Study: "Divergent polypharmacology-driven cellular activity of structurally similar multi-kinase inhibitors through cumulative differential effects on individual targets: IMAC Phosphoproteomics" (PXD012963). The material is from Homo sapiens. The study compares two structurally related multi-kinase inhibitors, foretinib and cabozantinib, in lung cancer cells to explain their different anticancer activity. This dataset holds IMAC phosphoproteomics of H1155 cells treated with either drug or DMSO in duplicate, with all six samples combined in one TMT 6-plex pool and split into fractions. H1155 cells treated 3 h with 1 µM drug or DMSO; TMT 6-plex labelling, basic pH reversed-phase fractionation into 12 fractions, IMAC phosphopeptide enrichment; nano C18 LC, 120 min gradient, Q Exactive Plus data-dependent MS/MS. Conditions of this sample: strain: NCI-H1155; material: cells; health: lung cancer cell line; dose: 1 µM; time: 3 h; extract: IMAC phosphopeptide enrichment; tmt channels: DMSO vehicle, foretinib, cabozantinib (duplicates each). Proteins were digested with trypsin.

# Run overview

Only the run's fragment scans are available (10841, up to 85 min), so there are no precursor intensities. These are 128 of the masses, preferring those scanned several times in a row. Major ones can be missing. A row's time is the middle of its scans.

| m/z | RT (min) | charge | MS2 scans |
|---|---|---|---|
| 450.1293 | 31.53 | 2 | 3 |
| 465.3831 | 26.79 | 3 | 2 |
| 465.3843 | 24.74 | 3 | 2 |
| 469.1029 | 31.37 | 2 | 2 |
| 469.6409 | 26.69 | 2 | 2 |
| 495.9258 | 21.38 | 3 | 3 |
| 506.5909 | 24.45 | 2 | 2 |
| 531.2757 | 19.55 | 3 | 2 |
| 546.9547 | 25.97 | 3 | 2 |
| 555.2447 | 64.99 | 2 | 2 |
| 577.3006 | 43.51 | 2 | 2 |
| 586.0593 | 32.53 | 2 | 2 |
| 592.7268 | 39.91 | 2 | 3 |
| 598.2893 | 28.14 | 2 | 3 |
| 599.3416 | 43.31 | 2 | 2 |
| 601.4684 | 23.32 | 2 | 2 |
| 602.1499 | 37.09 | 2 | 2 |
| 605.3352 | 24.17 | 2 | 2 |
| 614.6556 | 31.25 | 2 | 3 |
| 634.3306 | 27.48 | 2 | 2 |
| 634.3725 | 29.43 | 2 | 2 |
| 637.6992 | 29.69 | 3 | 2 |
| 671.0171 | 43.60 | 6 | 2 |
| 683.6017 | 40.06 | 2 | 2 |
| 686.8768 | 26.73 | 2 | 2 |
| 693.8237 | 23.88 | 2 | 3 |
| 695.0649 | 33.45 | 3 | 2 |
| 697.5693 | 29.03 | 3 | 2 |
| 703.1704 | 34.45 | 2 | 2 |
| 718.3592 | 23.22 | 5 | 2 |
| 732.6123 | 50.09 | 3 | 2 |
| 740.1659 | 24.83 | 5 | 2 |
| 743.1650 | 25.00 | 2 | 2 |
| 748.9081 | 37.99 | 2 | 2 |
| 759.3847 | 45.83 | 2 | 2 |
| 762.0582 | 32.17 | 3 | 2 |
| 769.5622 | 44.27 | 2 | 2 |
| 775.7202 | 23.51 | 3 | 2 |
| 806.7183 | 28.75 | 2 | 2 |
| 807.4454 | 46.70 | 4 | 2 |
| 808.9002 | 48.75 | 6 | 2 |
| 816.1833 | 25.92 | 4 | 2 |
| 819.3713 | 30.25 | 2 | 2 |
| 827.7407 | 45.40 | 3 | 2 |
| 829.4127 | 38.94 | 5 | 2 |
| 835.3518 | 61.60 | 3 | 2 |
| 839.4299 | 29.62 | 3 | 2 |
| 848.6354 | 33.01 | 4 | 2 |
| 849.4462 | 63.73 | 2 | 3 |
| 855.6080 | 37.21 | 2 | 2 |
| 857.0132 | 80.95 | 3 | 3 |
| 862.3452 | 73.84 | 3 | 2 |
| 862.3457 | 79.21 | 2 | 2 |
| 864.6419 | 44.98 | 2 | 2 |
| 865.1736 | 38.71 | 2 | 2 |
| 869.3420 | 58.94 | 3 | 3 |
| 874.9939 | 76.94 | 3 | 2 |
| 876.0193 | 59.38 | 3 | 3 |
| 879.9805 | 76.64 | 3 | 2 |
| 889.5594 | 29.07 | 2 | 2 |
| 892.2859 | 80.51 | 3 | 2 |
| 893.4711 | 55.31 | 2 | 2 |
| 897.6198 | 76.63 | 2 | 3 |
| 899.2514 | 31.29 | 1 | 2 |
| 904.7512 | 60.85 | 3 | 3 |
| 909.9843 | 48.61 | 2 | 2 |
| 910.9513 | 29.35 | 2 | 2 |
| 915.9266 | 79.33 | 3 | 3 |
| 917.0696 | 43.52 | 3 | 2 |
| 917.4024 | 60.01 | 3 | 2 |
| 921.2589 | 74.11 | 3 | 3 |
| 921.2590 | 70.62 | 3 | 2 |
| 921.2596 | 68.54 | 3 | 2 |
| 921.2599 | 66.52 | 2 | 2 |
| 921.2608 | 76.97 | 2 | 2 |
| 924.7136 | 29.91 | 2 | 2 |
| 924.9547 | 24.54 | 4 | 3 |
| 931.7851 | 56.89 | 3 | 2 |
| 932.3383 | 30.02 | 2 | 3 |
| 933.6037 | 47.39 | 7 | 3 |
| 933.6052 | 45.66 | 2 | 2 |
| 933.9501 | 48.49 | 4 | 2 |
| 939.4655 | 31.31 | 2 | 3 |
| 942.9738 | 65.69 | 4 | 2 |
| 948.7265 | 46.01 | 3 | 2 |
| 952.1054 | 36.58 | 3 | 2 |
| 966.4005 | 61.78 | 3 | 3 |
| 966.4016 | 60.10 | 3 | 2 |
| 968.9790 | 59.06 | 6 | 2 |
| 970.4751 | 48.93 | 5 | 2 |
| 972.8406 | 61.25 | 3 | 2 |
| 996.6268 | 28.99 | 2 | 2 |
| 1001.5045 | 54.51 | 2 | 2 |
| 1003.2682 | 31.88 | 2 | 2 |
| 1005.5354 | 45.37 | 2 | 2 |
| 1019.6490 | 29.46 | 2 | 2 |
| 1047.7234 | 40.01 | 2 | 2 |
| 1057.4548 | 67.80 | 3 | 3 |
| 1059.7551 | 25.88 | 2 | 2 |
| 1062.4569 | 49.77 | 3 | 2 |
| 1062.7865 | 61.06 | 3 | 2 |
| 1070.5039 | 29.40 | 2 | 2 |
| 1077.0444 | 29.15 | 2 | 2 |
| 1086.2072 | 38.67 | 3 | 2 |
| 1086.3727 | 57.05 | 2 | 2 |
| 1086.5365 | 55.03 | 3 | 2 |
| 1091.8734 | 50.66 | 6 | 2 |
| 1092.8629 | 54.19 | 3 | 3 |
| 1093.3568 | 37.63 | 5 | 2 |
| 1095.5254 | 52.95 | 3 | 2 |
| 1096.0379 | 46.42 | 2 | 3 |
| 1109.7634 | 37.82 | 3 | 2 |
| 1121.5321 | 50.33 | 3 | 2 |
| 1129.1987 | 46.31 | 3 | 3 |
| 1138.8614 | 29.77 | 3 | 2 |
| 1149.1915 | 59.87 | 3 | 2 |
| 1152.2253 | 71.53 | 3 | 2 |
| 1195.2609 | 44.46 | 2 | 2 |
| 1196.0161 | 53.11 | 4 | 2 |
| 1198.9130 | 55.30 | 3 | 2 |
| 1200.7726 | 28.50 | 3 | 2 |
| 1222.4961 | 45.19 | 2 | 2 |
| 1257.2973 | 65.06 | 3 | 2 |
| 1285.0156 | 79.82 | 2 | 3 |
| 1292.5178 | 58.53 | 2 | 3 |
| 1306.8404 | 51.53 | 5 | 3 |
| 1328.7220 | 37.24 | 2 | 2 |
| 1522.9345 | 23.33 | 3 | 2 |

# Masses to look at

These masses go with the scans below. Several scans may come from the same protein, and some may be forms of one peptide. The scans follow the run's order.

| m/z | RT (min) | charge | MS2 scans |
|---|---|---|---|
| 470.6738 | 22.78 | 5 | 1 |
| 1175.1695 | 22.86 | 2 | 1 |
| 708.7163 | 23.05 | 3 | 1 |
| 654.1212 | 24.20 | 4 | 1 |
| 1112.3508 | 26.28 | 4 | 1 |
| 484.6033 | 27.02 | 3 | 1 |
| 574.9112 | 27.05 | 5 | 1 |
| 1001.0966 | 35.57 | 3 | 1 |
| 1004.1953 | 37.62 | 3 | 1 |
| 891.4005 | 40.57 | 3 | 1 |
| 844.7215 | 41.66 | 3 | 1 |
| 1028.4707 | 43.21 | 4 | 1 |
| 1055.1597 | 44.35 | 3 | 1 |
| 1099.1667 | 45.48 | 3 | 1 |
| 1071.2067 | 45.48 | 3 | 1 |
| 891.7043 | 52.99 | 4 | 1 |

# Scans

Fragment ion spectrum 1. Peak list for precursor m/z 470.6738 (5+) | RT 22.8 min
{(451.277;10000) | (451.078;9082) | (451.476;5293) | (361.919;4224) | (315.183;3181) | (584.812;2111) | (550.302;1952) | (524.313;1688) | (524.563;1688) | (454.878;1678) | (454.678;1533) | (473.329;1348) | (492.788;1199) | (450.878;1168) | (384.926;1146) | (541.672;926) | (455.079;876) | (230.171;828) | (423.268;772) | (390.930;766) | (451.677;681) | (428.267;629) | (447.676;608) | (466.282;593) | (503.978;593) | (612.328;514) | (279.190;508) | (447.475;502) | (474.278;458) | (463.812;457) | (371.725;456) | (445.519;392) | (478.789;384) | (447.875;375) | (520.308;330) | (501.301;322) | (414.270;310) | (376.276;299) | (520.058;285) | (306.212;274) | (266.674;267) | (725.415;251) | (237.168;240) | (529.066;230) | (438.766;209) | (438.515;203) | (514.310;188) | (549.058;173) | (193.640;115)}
Peak assignments: 376.28 y_1, 473.33 y_2, 237.17 y_2^2, 361.92 y_5^3, 193.64 b_1^2, 315.18 b_4^2, 371.73 b_5^2, 428.27 b_6^2, 492.79 b_7^2, 550.30 b_8^2, 612.33 b_4-NH3, 725.42 b_5-NH3, 584.81 b_9-H3PO4^2, 451.08 prec-H3PO4^5, 230.17 whole tag, 451.28 prec-H3PO4^5 isotope, 451.48 prec-H3PO4^5 2nd isotope, 451.68 prec-H3PO4^5 3rd isotope
Top hit: (+229.16)-RAGDLLEDS(+79.97)PK(+229.16)RPK(+229.16) (confident)

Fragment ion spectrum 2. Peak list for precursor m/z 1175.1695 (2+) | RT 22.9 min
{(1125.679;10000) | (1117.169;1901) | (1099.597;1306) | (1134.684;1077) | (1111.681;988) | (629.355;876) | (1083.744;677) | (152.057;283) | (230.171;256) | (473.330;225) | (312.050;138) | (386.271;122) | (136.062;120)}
Peak assignments: 473.33 y_2, 1083.74 y_5, 386.27 b_1, 629.36 b_4, 1099.60 b_8, 230.17 whole tag
Top hit: (+229.16)-RAGDLLEDS(+79.97)PK(+229.16)RPK(+229.16) (probable)

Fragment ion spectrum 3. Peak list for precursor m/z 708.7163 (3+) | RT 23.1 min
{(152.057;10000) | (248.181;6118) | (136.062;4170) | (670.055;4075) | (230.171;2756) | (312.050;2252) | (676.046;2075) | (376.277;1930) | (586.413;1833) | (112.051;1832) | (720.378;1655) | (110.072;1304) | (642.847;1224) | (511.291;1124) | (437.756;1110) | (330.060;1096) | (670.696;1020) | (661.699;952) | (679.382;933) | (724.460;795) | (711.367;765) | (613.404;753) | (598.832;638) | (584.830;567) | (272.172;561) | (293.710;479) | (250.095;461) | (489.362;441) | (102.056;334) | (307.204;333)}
Peak assignments: 376.28 y_1, 489.36 y_2, 586.41 y_3, 293.71 y_3^2, 613.40 b_3, 307.20 b_3^2, 598.83 b_10^2, 511.29 b_8-NH3^2, 720.38 b_13-H3PO4^2, 230.17 whole tag
Top hit: (+229.16)-RINPPSSGGTSSS(+79.97)PIK(+229.16) selected as M+1 (possible) or (+229.16)-RINPPSSGGTS(+79.97)SSPIK(+229.16) selected as M+1 (unlikely) or (+229.16)-RINPPSSGGTSS(+79.97)SPIK(+229.16) selected as M+1 (unlikely)

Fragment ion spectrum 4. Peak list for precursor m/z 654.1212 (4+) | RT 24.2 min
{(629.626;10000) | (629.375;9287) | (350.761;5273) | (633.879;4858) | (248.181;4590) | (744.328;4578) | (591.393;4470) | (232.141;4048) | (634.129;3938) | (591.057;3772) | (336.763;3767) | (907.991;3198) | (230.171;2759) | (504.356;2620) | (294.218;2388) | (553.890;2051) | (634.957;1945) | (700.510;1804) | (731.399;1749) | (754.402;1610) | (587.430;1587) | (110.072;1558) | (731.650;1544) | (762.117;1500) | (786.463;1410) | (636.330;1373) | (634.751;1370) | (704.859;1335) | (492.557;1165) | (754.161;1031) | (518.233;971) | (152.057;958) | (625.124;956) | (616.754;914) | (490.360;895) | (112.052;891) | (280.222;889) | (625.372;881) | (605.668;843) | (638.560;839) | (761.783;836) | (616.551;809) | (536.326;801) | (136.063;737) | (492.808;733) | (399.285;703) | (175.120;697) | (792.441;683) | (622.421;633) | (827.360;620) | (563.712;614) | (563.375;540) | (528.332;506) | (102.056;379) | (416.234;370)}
Peak assignments: 175.12 y_1, 232.14 y_2, 518.23 y_5, 744.33 y_7, 587.43 b_1, 294.22 b_1^2, 700.51 b_2, 350.76 b_2^2, 399.29 b_3^2, 504.36 b_5^2, 553.89 b_6^2, 622.42 b_7^2, 827.36 y_8-H2O, 636.33 y_10-H3PO4^2, 704.86 y_11-H3PO4^2, 754.40 y_12-H3PO4^2, 907.99 y_15-H3PO4^2, 629.38 prec-H3PO4^4, 102.06 imm. E, 110.07 imm. H, 230.17 whole tag, 629.63 prec-H3PO4^4 isotope
Top hit: (+229.16)-K(+229.16)IPPLVHS(+79.97)K(+229.16)TPEGNN(+0.98)GR selected as M+1 (likely)

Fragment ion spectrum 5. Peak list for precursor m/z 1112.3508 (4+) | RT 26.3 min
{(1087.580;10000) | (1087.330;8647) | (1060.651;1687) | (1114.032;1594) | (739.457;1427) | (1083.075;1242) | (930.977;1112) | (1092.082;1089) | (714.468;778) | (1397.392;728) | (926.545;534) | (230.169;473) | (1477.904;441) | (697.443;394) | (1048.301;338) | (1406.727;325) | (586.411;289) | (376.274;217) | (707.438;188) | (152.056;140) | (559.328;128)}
Peak assignments: 376.27 y_1, 586.41 y_3, 714.47 y_4, 926.55 y_6, 1477.90 y_9, 739.46 y_9^2, 1060.65 y_13^2, 707.44 y_13^3, 559.33 b_3, 930.98 b_12^2, 697.44 y_4-NH3, 1114.03 b_15-H3PO4^2, 230.17 whole tag
Top hit: (+229.16)-SLENETLNK(+229.16)EEDC(+57.02)HS(+79.97)PTSK(+229.16)PPK(+229.16)PDQPLK(+229.16) selected as M+2 (probable)

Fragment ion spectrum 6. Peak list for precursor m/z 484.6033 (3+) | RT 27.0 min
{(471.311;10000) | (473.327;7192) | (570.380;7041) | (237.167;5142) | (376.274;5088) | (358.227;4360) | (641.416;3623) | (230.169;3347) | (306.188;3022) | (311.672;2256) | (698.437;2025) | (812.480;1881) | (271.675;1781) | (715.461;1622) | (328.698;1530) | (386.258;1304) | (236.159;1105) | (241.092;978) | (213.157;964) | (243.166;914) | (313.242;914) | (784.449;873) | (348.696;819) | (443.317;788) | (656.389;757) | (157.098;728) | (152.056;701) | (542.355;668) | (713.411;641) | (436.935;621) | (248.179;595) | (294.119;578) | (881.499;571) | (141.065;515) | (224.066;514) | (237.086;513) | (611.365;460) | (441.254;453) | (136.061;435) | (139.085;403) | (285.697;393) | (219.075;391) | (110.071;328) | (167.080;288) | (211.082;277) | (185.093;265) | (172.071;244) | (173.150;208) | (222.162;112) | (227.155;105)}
Peak assignments: 376.27 y_1, 473.33 y_2, 237.17 y_2^2, 358.23 b_1, 471.31 b_2, 570.38 b_3, 641.42 b_4, 698.44 b_5, 812.48 b_6, 271.68 y_3-H3PO4^2, 656.39 y_4-H3PO4, 328.70 y_4-H3PO4^2, 713.41 y_5-H3PO4, 784.45 y_6-H3PO4, 881.50 b_7-H3PO4, 443.32 a_2, 172.07 int. GN, 213.16 int. LV, 230.17 whole tag
Top hit: (+229.16)-QLVAGNS(+79.97)PK(+229.16) (confident)

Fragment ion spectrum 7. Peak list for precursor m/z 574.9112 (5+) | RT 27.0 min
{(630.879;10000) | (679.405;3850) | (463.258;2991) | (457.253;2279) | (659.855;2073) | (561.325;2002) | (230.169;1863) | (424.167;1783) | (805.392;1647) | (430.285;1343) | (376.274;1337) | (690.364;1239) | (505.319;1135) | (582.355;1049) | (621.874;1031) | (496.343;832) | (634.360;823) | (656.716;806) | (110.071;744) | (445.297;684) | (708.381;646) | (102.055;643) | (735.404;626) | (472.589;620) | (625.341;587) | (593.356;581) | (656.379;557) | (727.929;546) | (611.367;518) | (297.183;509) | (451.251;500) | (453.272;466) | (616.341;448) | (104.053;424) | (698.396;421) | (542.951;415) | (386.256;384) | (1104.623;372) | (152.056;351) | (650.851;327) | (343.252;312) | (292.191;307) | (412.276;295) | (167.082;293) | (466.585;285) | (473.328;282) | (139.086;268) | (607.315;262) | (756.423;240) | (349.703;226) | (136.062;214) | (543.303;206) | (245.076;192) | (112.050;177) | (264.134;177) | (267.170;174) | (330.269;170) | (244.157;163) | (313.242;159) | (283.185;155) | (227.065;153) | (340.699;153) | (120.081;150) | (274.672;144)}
Peak assignments: 376.27 y_1, 505.32 y_2, 634.36 y_3, 735.40 y_4, 582.36 y_6^2, 630.88 y_7^2, 679.41 y_8^2, 453.27 y_8^3, 727.93 y_9^2, 343.25 b_1, 430.29 b_2, 561.33 b_3, 690.36 b_4, 805.39 b_5, 625.34 b_7^2, 244.16 y_2-H2O^2, 616.34 y_3-H2O, 621.87 y_7-H2O^2, 412.28 b_2-H2O, 659.86 b_8-H3PO4^2, 708.38 b_9-H3PO4^2, 227.07 int. ED-H2O, 245.08 int. ED, 445.30 int. SK(+229.16), 102.06 imm. E, 104.05 imm. M, 230.17 whole tag
Top hit: (+229.16)-LSMEDSK(+229.16)S(+79.97)PPPK(+229.16)ATEEK(+229.16) (probable)

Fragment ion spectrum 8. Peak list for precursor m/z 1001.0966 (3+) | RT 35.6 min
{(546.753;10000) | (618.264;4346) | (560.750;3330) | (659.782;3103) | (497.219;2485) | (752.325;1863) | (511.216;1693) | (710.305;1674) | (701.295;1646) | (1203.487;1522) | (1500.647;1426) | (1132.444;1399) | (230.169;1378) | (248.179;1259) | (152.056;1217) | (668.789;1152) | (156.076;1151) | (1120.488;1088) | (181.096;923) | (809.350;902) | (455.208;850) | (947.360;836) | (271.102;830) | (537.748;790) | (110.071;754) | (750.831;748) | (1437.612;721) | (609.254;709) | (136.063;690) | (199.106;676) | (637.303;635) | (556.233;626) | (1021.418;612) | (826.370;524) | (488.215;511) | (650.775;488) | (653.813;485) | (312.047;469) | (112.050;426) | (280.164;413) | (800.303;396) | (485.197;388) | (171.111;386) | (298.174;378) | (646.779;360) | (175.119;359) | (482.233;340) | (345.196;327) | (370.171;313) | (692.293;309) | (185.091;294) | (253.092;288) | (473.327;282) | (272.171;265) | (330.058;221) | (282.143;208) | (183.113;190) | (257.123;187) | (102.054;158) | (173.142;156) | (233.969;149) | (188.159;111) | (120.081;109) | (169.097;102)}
Peak assignments: 156.08 y_1, 271.10 y_2, 370.17 y_3, 485.20 y_4, 556.23 y_5, 800.30 y_7, 947.36 y_8, 1132.44 y_10, 1203.49 y_11, 1500.65 y_14, 750.83 y_14^2, 345.20 b_1, 637.30 b_3, 752.33 b_4, 809.35 b_5, 253.09 y_2-H2O, 1120.49 b_8-CH4SO, 1437.61 b_11-CH4SO, 257.12 int. AGQ, 280.16 int. PTV-H2O, 298.17 int. PTV, 102.05 imm. E, 110.07 imm. H, 120.08 imm. F, 230.17 whole tag
Top hit: (+229.16)-DYEDGM(+15.99)EVDTTPTVAGQFEDADVDH (confident)

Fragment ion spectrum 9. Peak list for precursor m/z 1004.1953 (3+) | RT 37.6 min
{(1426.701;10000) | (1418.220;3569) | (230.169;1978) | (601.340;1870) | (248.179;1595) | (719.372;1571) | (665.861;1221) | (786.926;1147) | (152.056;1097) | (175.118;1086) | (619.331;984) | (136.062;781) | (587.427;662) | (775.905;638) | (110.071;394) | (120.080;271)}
Peak assignments: 175.12 y_1, 601.34 y_5, 665.86 y_9^2, 786.93 y_11^2, 587.43 b_1, 619.33 b_6^2, 719.37 b_8^2, 775.91 b_9^2, 1418.22 b_18^2, 120.08 imm. F, 230.17 whole tag
Top hit: (+229.16)-K(+229.16)FEEMNAELEENK(+229.16)ELAQNR selected as M+1 (likely) or (+229.16)-K(+229.16)FEEMNAELEEN(+0.98)K(+229.16)ELAQNR (unlikely)

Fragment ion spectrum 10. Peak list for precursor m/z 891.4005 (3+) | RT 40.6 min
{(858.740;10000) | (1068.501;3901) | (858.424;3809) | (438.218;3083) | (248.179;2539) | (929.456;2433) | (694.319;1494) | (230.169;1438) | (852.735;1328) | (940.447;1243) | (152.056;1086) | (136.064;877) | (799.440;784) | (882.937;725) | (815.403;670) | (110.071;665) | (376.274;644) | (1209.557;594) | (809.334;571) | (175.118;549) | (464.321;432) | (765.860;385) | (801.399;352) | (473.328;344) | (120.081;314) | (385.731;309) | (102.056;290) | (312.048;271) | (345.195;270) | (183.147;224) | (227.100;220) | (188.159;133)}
Peak assignments: 175.12 y_1, 345.20 b_1, 694.32 b_4, 815.40 b_13^2, 929.46 b_15^2, 1068.50 b_17^2, 438.22 y_4-H3PO4, 882.94 y_16-H3PO4^2, 940.45 y_17-H3PO4^2, 110.07 imm. H, 120.08 imm. F, 230.17 whole tag
Top hit: (+229.16)-DSFDDRGPSLNPVLDYDHGS(+79.97)R selected as M+1 (probable)

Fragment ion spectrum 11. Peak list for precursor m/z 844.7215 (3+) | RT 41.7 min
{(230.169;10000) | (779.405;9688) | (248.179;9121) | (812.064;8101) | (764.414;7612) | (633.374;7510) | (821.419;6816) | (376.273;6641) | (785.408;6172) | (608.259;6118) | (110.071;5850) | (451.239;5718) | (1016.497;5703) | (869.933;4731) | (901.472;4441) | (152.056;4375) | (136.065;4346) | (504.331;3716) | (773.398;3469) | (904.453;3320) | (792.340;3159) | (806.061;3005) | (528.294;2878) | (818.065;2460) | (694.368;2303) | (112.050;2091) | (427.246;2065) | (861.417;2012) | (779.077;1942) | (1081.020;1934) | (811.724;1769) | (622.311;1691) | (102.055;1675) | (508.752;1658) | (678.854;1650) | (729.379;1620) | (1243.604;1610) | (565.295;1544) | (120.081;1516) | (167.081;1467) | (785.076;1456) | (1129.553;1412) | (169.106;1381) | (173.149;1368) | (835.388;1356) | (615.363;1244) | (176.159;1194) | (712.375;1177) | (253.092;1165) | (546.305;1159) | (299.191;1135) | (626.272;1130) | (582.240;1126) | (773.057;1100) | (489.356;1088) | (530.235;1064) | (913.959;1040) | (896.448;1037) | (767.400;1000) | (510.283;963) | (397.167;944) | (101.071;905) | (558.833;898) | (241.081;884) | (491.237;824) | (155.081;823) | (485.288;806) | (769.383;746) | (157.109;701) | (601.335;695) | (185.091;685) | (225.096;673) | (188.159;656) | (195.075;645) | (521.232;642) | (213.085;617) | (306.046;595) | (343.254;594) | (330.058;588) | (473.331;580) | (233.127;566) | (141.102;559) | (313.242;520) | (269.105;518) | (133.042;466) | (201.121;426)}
Peak assignments: 376.27 y_1, 504.33 y_2, 633.37 y_3, 764.41 y_4, 901.47 y_5, 451.24 y_5^2, 1016.50 y_6, 508.75 y_6^2, 565.30 y_7^2, 622.31 y_8^2, 678.85 y_9^2, 729.38 y_10^2, 821.42 y_12^2, 397.17 b_1, 626.27 b_3, 615.36 y_3-H2O, 904.45 y_14-H3PO4^2, 427.25 b_2-H3PO4, 528.29 b_3-H3PO4, 608.26 b_3-H2O, 792.34 b_5-H3PO4, 835.39 b_13-H3PO4^2, 811.72 prec-H3PO4^3, 167.08 int. PS-H2O, 185.09 int. PS, 225.10 int. DH-CO, 253.09 int. DH, 269.11 int. HM, 101.07 imm. Q, 102.06 imm. E, 110.07 imm. H, 230.17 whole tag, 812.06 prec-H3PO4^3 isotope
Top hit: (+229.16)-S(+79.97)QTPS(+79.97)PSTLNIDHMEQK(+229.16) selected as M+1 (probable)

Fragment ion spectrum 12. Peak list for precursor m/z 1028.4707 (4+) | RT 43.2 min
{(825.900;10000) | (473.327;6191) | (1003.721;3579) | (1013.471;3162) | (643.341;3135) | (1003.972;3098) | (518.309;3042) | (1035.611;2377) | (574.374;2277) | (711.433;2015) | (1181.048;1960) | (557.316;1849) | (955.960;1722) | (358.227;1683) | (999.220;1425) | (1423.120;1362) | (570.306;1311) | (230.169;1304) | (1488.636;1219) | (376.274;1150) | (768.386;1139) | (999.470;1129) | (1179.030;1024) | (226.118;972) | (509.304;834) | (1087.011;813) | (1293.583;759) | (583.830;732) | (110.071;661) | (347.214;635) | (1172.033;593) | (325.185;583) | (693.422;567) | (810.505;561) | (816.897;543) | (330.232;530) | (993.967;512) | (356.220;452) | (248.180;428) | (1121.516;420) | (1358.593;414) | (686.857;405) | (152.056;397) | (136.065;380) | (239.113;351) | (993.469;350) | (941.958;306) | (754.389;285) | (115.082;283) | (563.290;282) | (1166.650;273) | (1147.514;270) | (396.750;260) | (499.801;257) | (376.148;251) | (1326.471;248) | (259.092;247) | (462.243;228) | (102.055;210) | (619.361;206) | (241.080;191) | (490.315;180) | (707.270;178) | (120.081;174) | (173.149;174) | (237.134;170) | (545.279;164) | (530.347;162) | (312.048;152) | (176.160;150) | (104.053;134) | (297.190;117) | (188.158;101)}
Peak assignments: 376.27 y_1, 473.33 y_2, 574.37 y_3, 711.43 y_4, 356.22 y_4^2, 810.51 y_5, 1035.61 y_7, 518.31 y_7^2, 1166.65 y_8, 583.83 y_8^2, 358.23 b_1, 570.31 b_3, 499.80 b_5^2, 557.32 b_6^2, 643.34 b_8^2, 686.86 b_9^2, 768.39 b_10^2, 825.90 b_11^2, 955.96 b_13^2, 1013.47 b_14^2, 1087.01 b_15^2, 693.42 y_4-H2O, 347.21 y_4-H2O^2, 396.75 y_5-H2O^2, 509.30 y_7-H2O^2, 993.47 y_15-H3PO4^2, 1181.05 y_18-H3PO4^2, 816.90 b_11-H2O^2, 1121.52 b_16-H3PO4^2, 1179.03 b_17-H3PO4^2, 1358.59 b_20-H3PO4^2, 1423.12 b_21-H3PO4^2, 1488.64 b_22-H3PO4^2, 330.23 a_1, 226.12 int. PQ, 237.13 int. VH, 239.11 int. HT, 241.08 int. EE-H2O, 259.09 int. EE, 325.19 int. PQV, 376.15 int. YDP, 462.24 int. PQVH, 563.29 int. PQVHT, 102.06 imm. E, 104.05 imm. M, 110.07 imm. H, 120.08 imm. F, 230.17 whole tag, 993.97 y_15-H3PO4^2 isotope
Top hit: (+229.16)-QPDAK(+229.16)DGDSYDPYDFS(+79.97)DTEEEMPQVHTPK(+229.16) selected as M+2 (probable)

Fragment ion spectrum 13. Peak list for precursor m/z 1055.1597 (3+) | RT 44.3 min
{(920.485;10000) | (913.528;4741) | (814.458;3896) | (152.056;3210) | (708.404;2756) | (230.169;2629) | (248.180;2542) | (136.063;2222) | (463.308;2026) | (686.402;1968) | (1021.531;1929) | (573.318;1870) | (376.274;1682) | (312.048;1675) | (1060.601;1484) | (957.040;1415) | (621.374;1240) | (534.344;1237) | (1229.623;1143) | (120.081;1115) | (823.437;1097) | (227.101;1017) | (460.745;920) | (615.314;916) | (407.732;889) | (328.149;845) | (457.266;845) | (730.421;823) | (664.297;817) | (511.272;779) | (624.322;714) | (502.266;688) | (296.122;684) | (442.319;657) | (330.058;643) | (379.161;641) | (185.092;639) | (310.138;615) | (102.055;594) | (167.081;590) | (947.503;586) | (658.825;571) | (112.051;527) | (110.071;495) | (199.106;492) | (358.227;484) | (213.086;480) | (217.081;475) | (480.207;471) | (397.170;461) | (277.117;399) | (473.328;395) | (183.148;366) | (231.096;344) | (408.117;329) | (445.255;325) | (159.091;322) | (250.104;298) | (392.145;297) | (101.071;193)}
Peak assignments: 376.27 y_1, 463.31 y_2, 534.34 y_3, 621.37 y_4, 708.40 y_5, 823.44 y_6, 920.49 y_7, 460.75 y_7^2, 1021.53 y_8, 511.27 y_8^2, 624.32 y_10^2, 358.23 b_1, 445.26 b_2, 573.32 b_3, 686.40 b_4, 814.46 b_5, 913.53 b_6, 1060.60 b_7, 502.27 y_8-H2O^2, 1229.62 y_10-H2O, 615.31 y_10-H2O^2, 658.83 y_11-H3PO4^2, 185.09 int. PD-CO, 199.11 int. TP, 213.09 int. PD, 217.08 int. DT, 227.10 int. PE, 231.10 int. ET, 277.12 int. FE, 310.14 int. PET-H2O, 328.15 int. PET, 392.15 int. FED, 101.07 imm. Q, 102.06 imm. E, 120.08 imm. F, 230.17 whole tag
Top hit: (+229.16)-QSQIQVFEDGADTTS(+79.97)PETPDSSASK(+229.16) (likely) or (+229.16)-QSQIQVFEDGADTTSPET(+79.97)PDSSASK(+229.16) (unlikely)

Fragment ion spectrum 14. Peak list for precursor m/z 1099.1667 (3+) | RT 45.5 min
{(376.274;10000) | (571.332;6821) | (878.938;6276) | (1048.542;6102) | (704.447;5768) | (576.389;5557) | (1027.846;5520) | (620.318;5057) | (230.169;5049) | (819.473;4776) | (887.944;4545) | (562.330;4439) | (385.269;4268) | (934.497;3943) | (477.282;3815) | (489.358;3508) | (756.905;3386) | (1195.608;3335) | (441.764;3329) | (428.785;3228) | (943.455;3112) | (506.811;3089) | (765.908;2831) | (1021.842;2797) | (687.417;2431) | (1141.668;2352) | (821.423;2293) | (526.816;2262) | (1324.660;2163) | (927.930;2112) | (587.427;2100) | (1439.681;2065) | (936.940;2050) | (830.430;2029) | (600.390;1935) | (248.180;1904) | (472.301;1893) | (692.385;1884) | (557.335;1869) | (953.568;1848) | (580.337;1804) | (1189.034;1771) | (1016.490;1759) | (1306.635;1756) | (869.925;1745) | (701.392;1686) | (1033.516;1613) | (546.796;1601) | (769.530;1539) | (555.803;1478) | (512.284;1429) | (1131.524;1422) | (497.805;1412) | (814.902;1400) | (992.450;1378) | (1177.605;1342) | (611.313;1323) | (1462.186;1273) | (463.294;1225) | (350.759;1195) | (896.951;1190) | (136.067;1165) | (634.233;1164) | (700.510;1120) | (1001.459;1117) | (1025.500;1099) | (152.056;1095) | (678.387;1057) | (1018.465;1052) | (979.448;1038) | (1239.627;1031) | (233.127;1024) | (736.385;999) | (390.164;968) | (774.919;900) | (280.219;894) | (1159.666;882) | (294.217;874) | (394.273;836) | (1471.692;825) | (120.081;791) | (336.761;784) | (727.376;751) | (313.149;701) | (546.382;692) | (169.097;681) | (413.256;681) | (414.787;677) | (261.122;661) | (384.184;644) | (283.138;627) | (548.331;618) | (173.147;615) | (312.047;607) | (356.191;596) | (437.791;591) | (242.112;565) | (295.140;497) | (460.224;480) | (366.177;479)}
Peak assignments: 376.27 y_1, 489.36 y_2, 576.39 y_3, 704.45 y_4, 819.47 y_5, 934.50 y_6, 1048.54 y_7, 1195.61 y_8, 1324.66 y_9, 1439.68 y_10, 979.45 y_14^2, 587.43 b_1, 294.22 b_1^2, 700.51 b_2, 350.76 b_2^2, 687.42 y_4-NH3, 1177.61 y_8-H2O, 1306.64 y_9-H2O, 769.53 b_3-H3PO4, 385.27 b_3-H3PO4^2, 428.79 b_4-H3PO4^2, 472.30 b_5-H3PO4^2, 512.28 b_5-H2O^2, 555.80 b_6-H3PO4^2, 1239.63 b_7-H3PO4, 620.32 b_7-H3PO4^2, 814.90 b_10-H3PO4^2, 936.94 b_12-H3PO4^2, 1001.46 b_13-H3PO4^2, 233.13 int. PY-CO, 261.12 int. PY, 390.16 int. EPY, 634.23 int. PYEED, 120.08 imm. F, 230.17 whole tag
Top hit: (+229.16)-K(+229.16)LS(+79.97)SSS(+79.97)EPYEEDEFNDDQSIK(+229.16) selected as M+1 (possible) or (+229.16)-K(+229.16)LS(+79.97)SS(+79.97)SEPYEEDEFNDDQSIK(+229.16) selected as M+1 (unlikely) or (+229.16)-K(+229.16)LSS(+79.97)SS(+79.97)EPYEEDEFNDDQSIK(+229.16) selected as M+1 (unlikely) or (+229.16)-K(+229.16)LSS(+79.97)S(+79.97)SEPYEEDEFNDDQSIK(+229.16) selected as M+1 (unlikely)

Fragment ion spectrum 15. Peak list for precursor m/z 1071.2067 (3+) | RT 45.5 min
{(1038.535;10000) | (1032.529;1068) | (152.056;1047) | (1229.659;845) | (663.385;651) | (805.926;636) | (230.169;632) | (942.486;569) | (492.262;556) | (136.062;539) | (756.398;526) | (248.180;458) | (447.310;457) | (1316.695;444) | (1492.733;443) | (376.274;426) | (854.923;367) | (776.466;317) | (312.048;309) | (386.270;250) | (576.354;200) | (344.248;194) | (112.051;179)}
Peak assignments: 376.27 y_1, 447.31 y_2, 576.35 y_3, 663.39 y_4, 776.47 y_5, 1229.66 y_9, 1316.70 y_10, 386.27 b_1, 854.92 b_12^2, 492.26 b_6-H3PO4^2, 756.40 b_11-H3PO4^2, 805.93 b_12-H3PO4^2, 942.49 b_14-H3PO4^2, 230.17 whole tag
Top hit: (+229.16)-RS(+79.97)QERDNLGMLVWSPNQNLSEAK(+229.16) selected as M+1 (confident)

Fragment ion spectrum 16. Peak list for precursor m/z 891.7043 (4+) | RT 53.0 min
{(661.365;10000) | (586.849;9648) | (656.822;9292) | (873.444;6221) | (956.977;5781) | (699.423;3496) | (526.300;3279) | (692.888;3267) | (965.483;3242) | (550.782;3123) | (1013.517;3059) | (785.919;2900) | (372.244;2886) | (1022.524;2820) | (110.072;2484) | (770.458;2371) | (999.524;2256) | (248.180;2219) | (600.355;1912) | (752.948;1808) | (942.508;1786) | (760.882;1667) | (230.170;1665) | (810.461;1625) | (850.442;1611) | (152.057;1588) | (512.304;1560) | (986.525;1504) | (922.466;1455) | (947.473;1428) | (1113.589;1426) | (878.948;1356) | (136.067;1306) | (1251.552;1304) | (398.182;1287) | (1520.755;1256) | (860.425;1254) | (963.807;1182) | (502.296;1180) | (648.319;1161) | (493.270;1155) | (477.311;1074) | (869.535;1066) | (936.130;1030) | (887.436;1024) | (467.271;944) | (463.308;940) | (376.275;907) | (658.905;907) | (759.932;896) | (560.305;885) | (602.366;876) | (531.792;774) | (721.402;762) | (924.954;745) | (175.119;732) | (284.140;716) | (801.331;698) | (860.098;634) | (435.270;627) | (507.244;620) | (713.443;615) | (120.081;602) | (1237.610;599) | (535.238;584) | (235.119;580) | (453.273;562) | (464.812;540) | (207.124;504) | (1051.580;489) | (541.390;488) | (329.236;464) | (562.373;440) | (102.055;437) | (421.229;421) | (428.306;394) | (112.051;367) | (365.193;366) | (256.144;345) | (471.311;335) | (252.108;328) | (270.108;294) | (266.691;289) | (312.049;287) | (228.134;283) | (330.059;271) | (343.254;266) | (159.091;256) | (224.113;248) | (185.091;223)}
Peak assignments: 175.12 y_1, 435.27 y_3, 661.37 y_5, 873.44 y_7, 986.53 y_8, 1520.76 y_12, 760.88 y_12^2, 329.24 b_1, 464.81 b_4^2, 586.85 b_6^2, 692.89 b_8^2, 721.40 b_9^2, 785.92 b_10^2, 850.44 b_11^2, 878.95 b_12^2, 922.47 b_13^2, 1022.52 b_15^2, 860.10 b_19^3, 956.98 b_14-H2O^2, 1013.52 b_15-H2O^2, 224.11 int. NH-CO, 252.11 int. NH, 256.14 int. PW-CO, 270.11 int. PDG, 284.14 int. PW, 365.19 int. NHL, 398.18 int. PWN, 535.24 int. PWNH, 648.32 int. PWNHL, 102.06 imm. E, 110.07 imm. H, 120.08 imm. F, 159.09 imm. W, 230.17 whole tag, 860.43 b_19^3 isotope
Top hit: (+229.16)-VK(+229.16)LEEDPDGEEGSSIPWNHLPDPEIFR (confident)

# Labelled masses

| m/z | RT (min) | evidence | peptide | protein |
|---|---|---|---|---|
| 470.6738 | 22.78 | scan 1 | (+229.16)-RAGDLLEDS(+79.97)PK(+229.16)RPK(+229.16) | HDGF |
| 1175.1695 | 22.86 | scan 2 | (+229.16)-RAGDLLEDS(+79.97)PK(+229.16)RPK(+229.16) | HDGF |
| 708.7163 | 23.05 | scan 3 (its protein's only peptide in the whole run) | (+229.16)-RINPPSSGGTSSS(+79.97)PIK(+229.16) selected as M+1 (uncertain) | POU2F1, if the peptide is right (rests on one peptide) |
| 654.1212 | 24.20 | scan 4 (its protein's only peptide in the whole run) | (+229.16)-K(+229.16)IPPLVHS(+79.97)K(+229.16)TPEGNN(+0.98)GR selected as M+1 (uncertain) | CEP170 (or a close relative), if the peptide is right (rests on one peptide) |
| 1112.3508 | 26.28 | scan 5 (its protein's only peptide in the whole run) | (+229.16)-SLENETLNK(+229.16)EEDC(+57.02)HS(+79.97)PTSK(+229.16)PPK(+229.16)PDQPLK(+229.16) selected as M+2 | EIF4B (rests on one peptide) |
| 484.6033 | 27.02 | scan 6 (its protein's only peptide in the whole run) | (+229.16)-QLVAGNS(+79.97)PK(+229.16) | RRP36 (rests on one peptide) |
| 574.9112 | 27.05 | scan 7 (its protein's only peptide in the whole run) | (+229.16)-LSMEDSK(+229.16)S(+79.97)PPPK(+229.16)ATEEK(+229.16) | RPRD1B (rests on one peptide) |
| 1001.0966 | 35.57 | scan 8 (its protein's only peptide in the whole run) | (+229.16)-DYEDGM(+15.99)EVDTTPTVAGQFEDADVDH | CLNS1A (rests on one peptide) |
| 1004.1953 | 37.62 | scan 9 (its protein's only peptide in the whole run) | (+229.16)-K(+229.16)FEEMNAELEENK(+229.16)ELAQNR selected as M+1 (uncertain) | RNF20 (rests on one peptide) |
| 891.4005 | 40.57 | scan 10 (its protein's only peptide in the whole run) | (+229.16)-DSFDDRGPSLNPVLDYDHGS(+79.97)R selected as M+1 | MATR3 (rests on one peptide) |
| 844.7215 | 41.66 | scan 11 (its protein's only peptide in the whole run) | (+229.16)-S(+79.97)QTPS(+79.97)PSTLNIDHMEQK(+229.16) selected as M+1 | RALGAPA1 (rests on one peptide) |
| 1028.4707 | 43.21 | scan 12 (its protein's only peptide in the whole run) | (+229.16)-QPDAK(+229.16)DGDSYDPYDFS(+79.97)DTEEEMPQVHTPK(+229.16) selected as M+2 | MCM3 (rests on one peptide) |
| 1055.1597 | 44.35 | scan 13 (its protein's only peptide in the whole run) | (+229.16)-QSQIQVFEDGADTTS(+79.97)PETPDSSASK(+229.16) (site uncertain) | DCTN1 (rests on one peptide) |
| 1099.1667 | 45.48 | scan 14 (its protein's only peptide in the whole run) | (+229.16)-K(+229.16)LS(+79.97)SSS(+79.97)EPYEEDEFNDDQSIK(+229.16) selected as M+1 (site uncertain) | SMARCAD1 (rests on one peptide) |
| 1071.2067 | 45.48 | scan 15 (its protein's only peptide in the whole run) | (+229.16)-RS(+79.97)QERDNLGMLVWSPNQNLSEAK(+229.16) selected as M+1 | RCOR1 (rests on one peptide) |
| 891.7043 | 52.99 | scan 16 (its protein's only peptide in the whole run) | (+229.16)-VK(+229.16)LEEDPDGEEGSSIPWNHLPDPEIFR | ZNF24 (rests on one peptide) |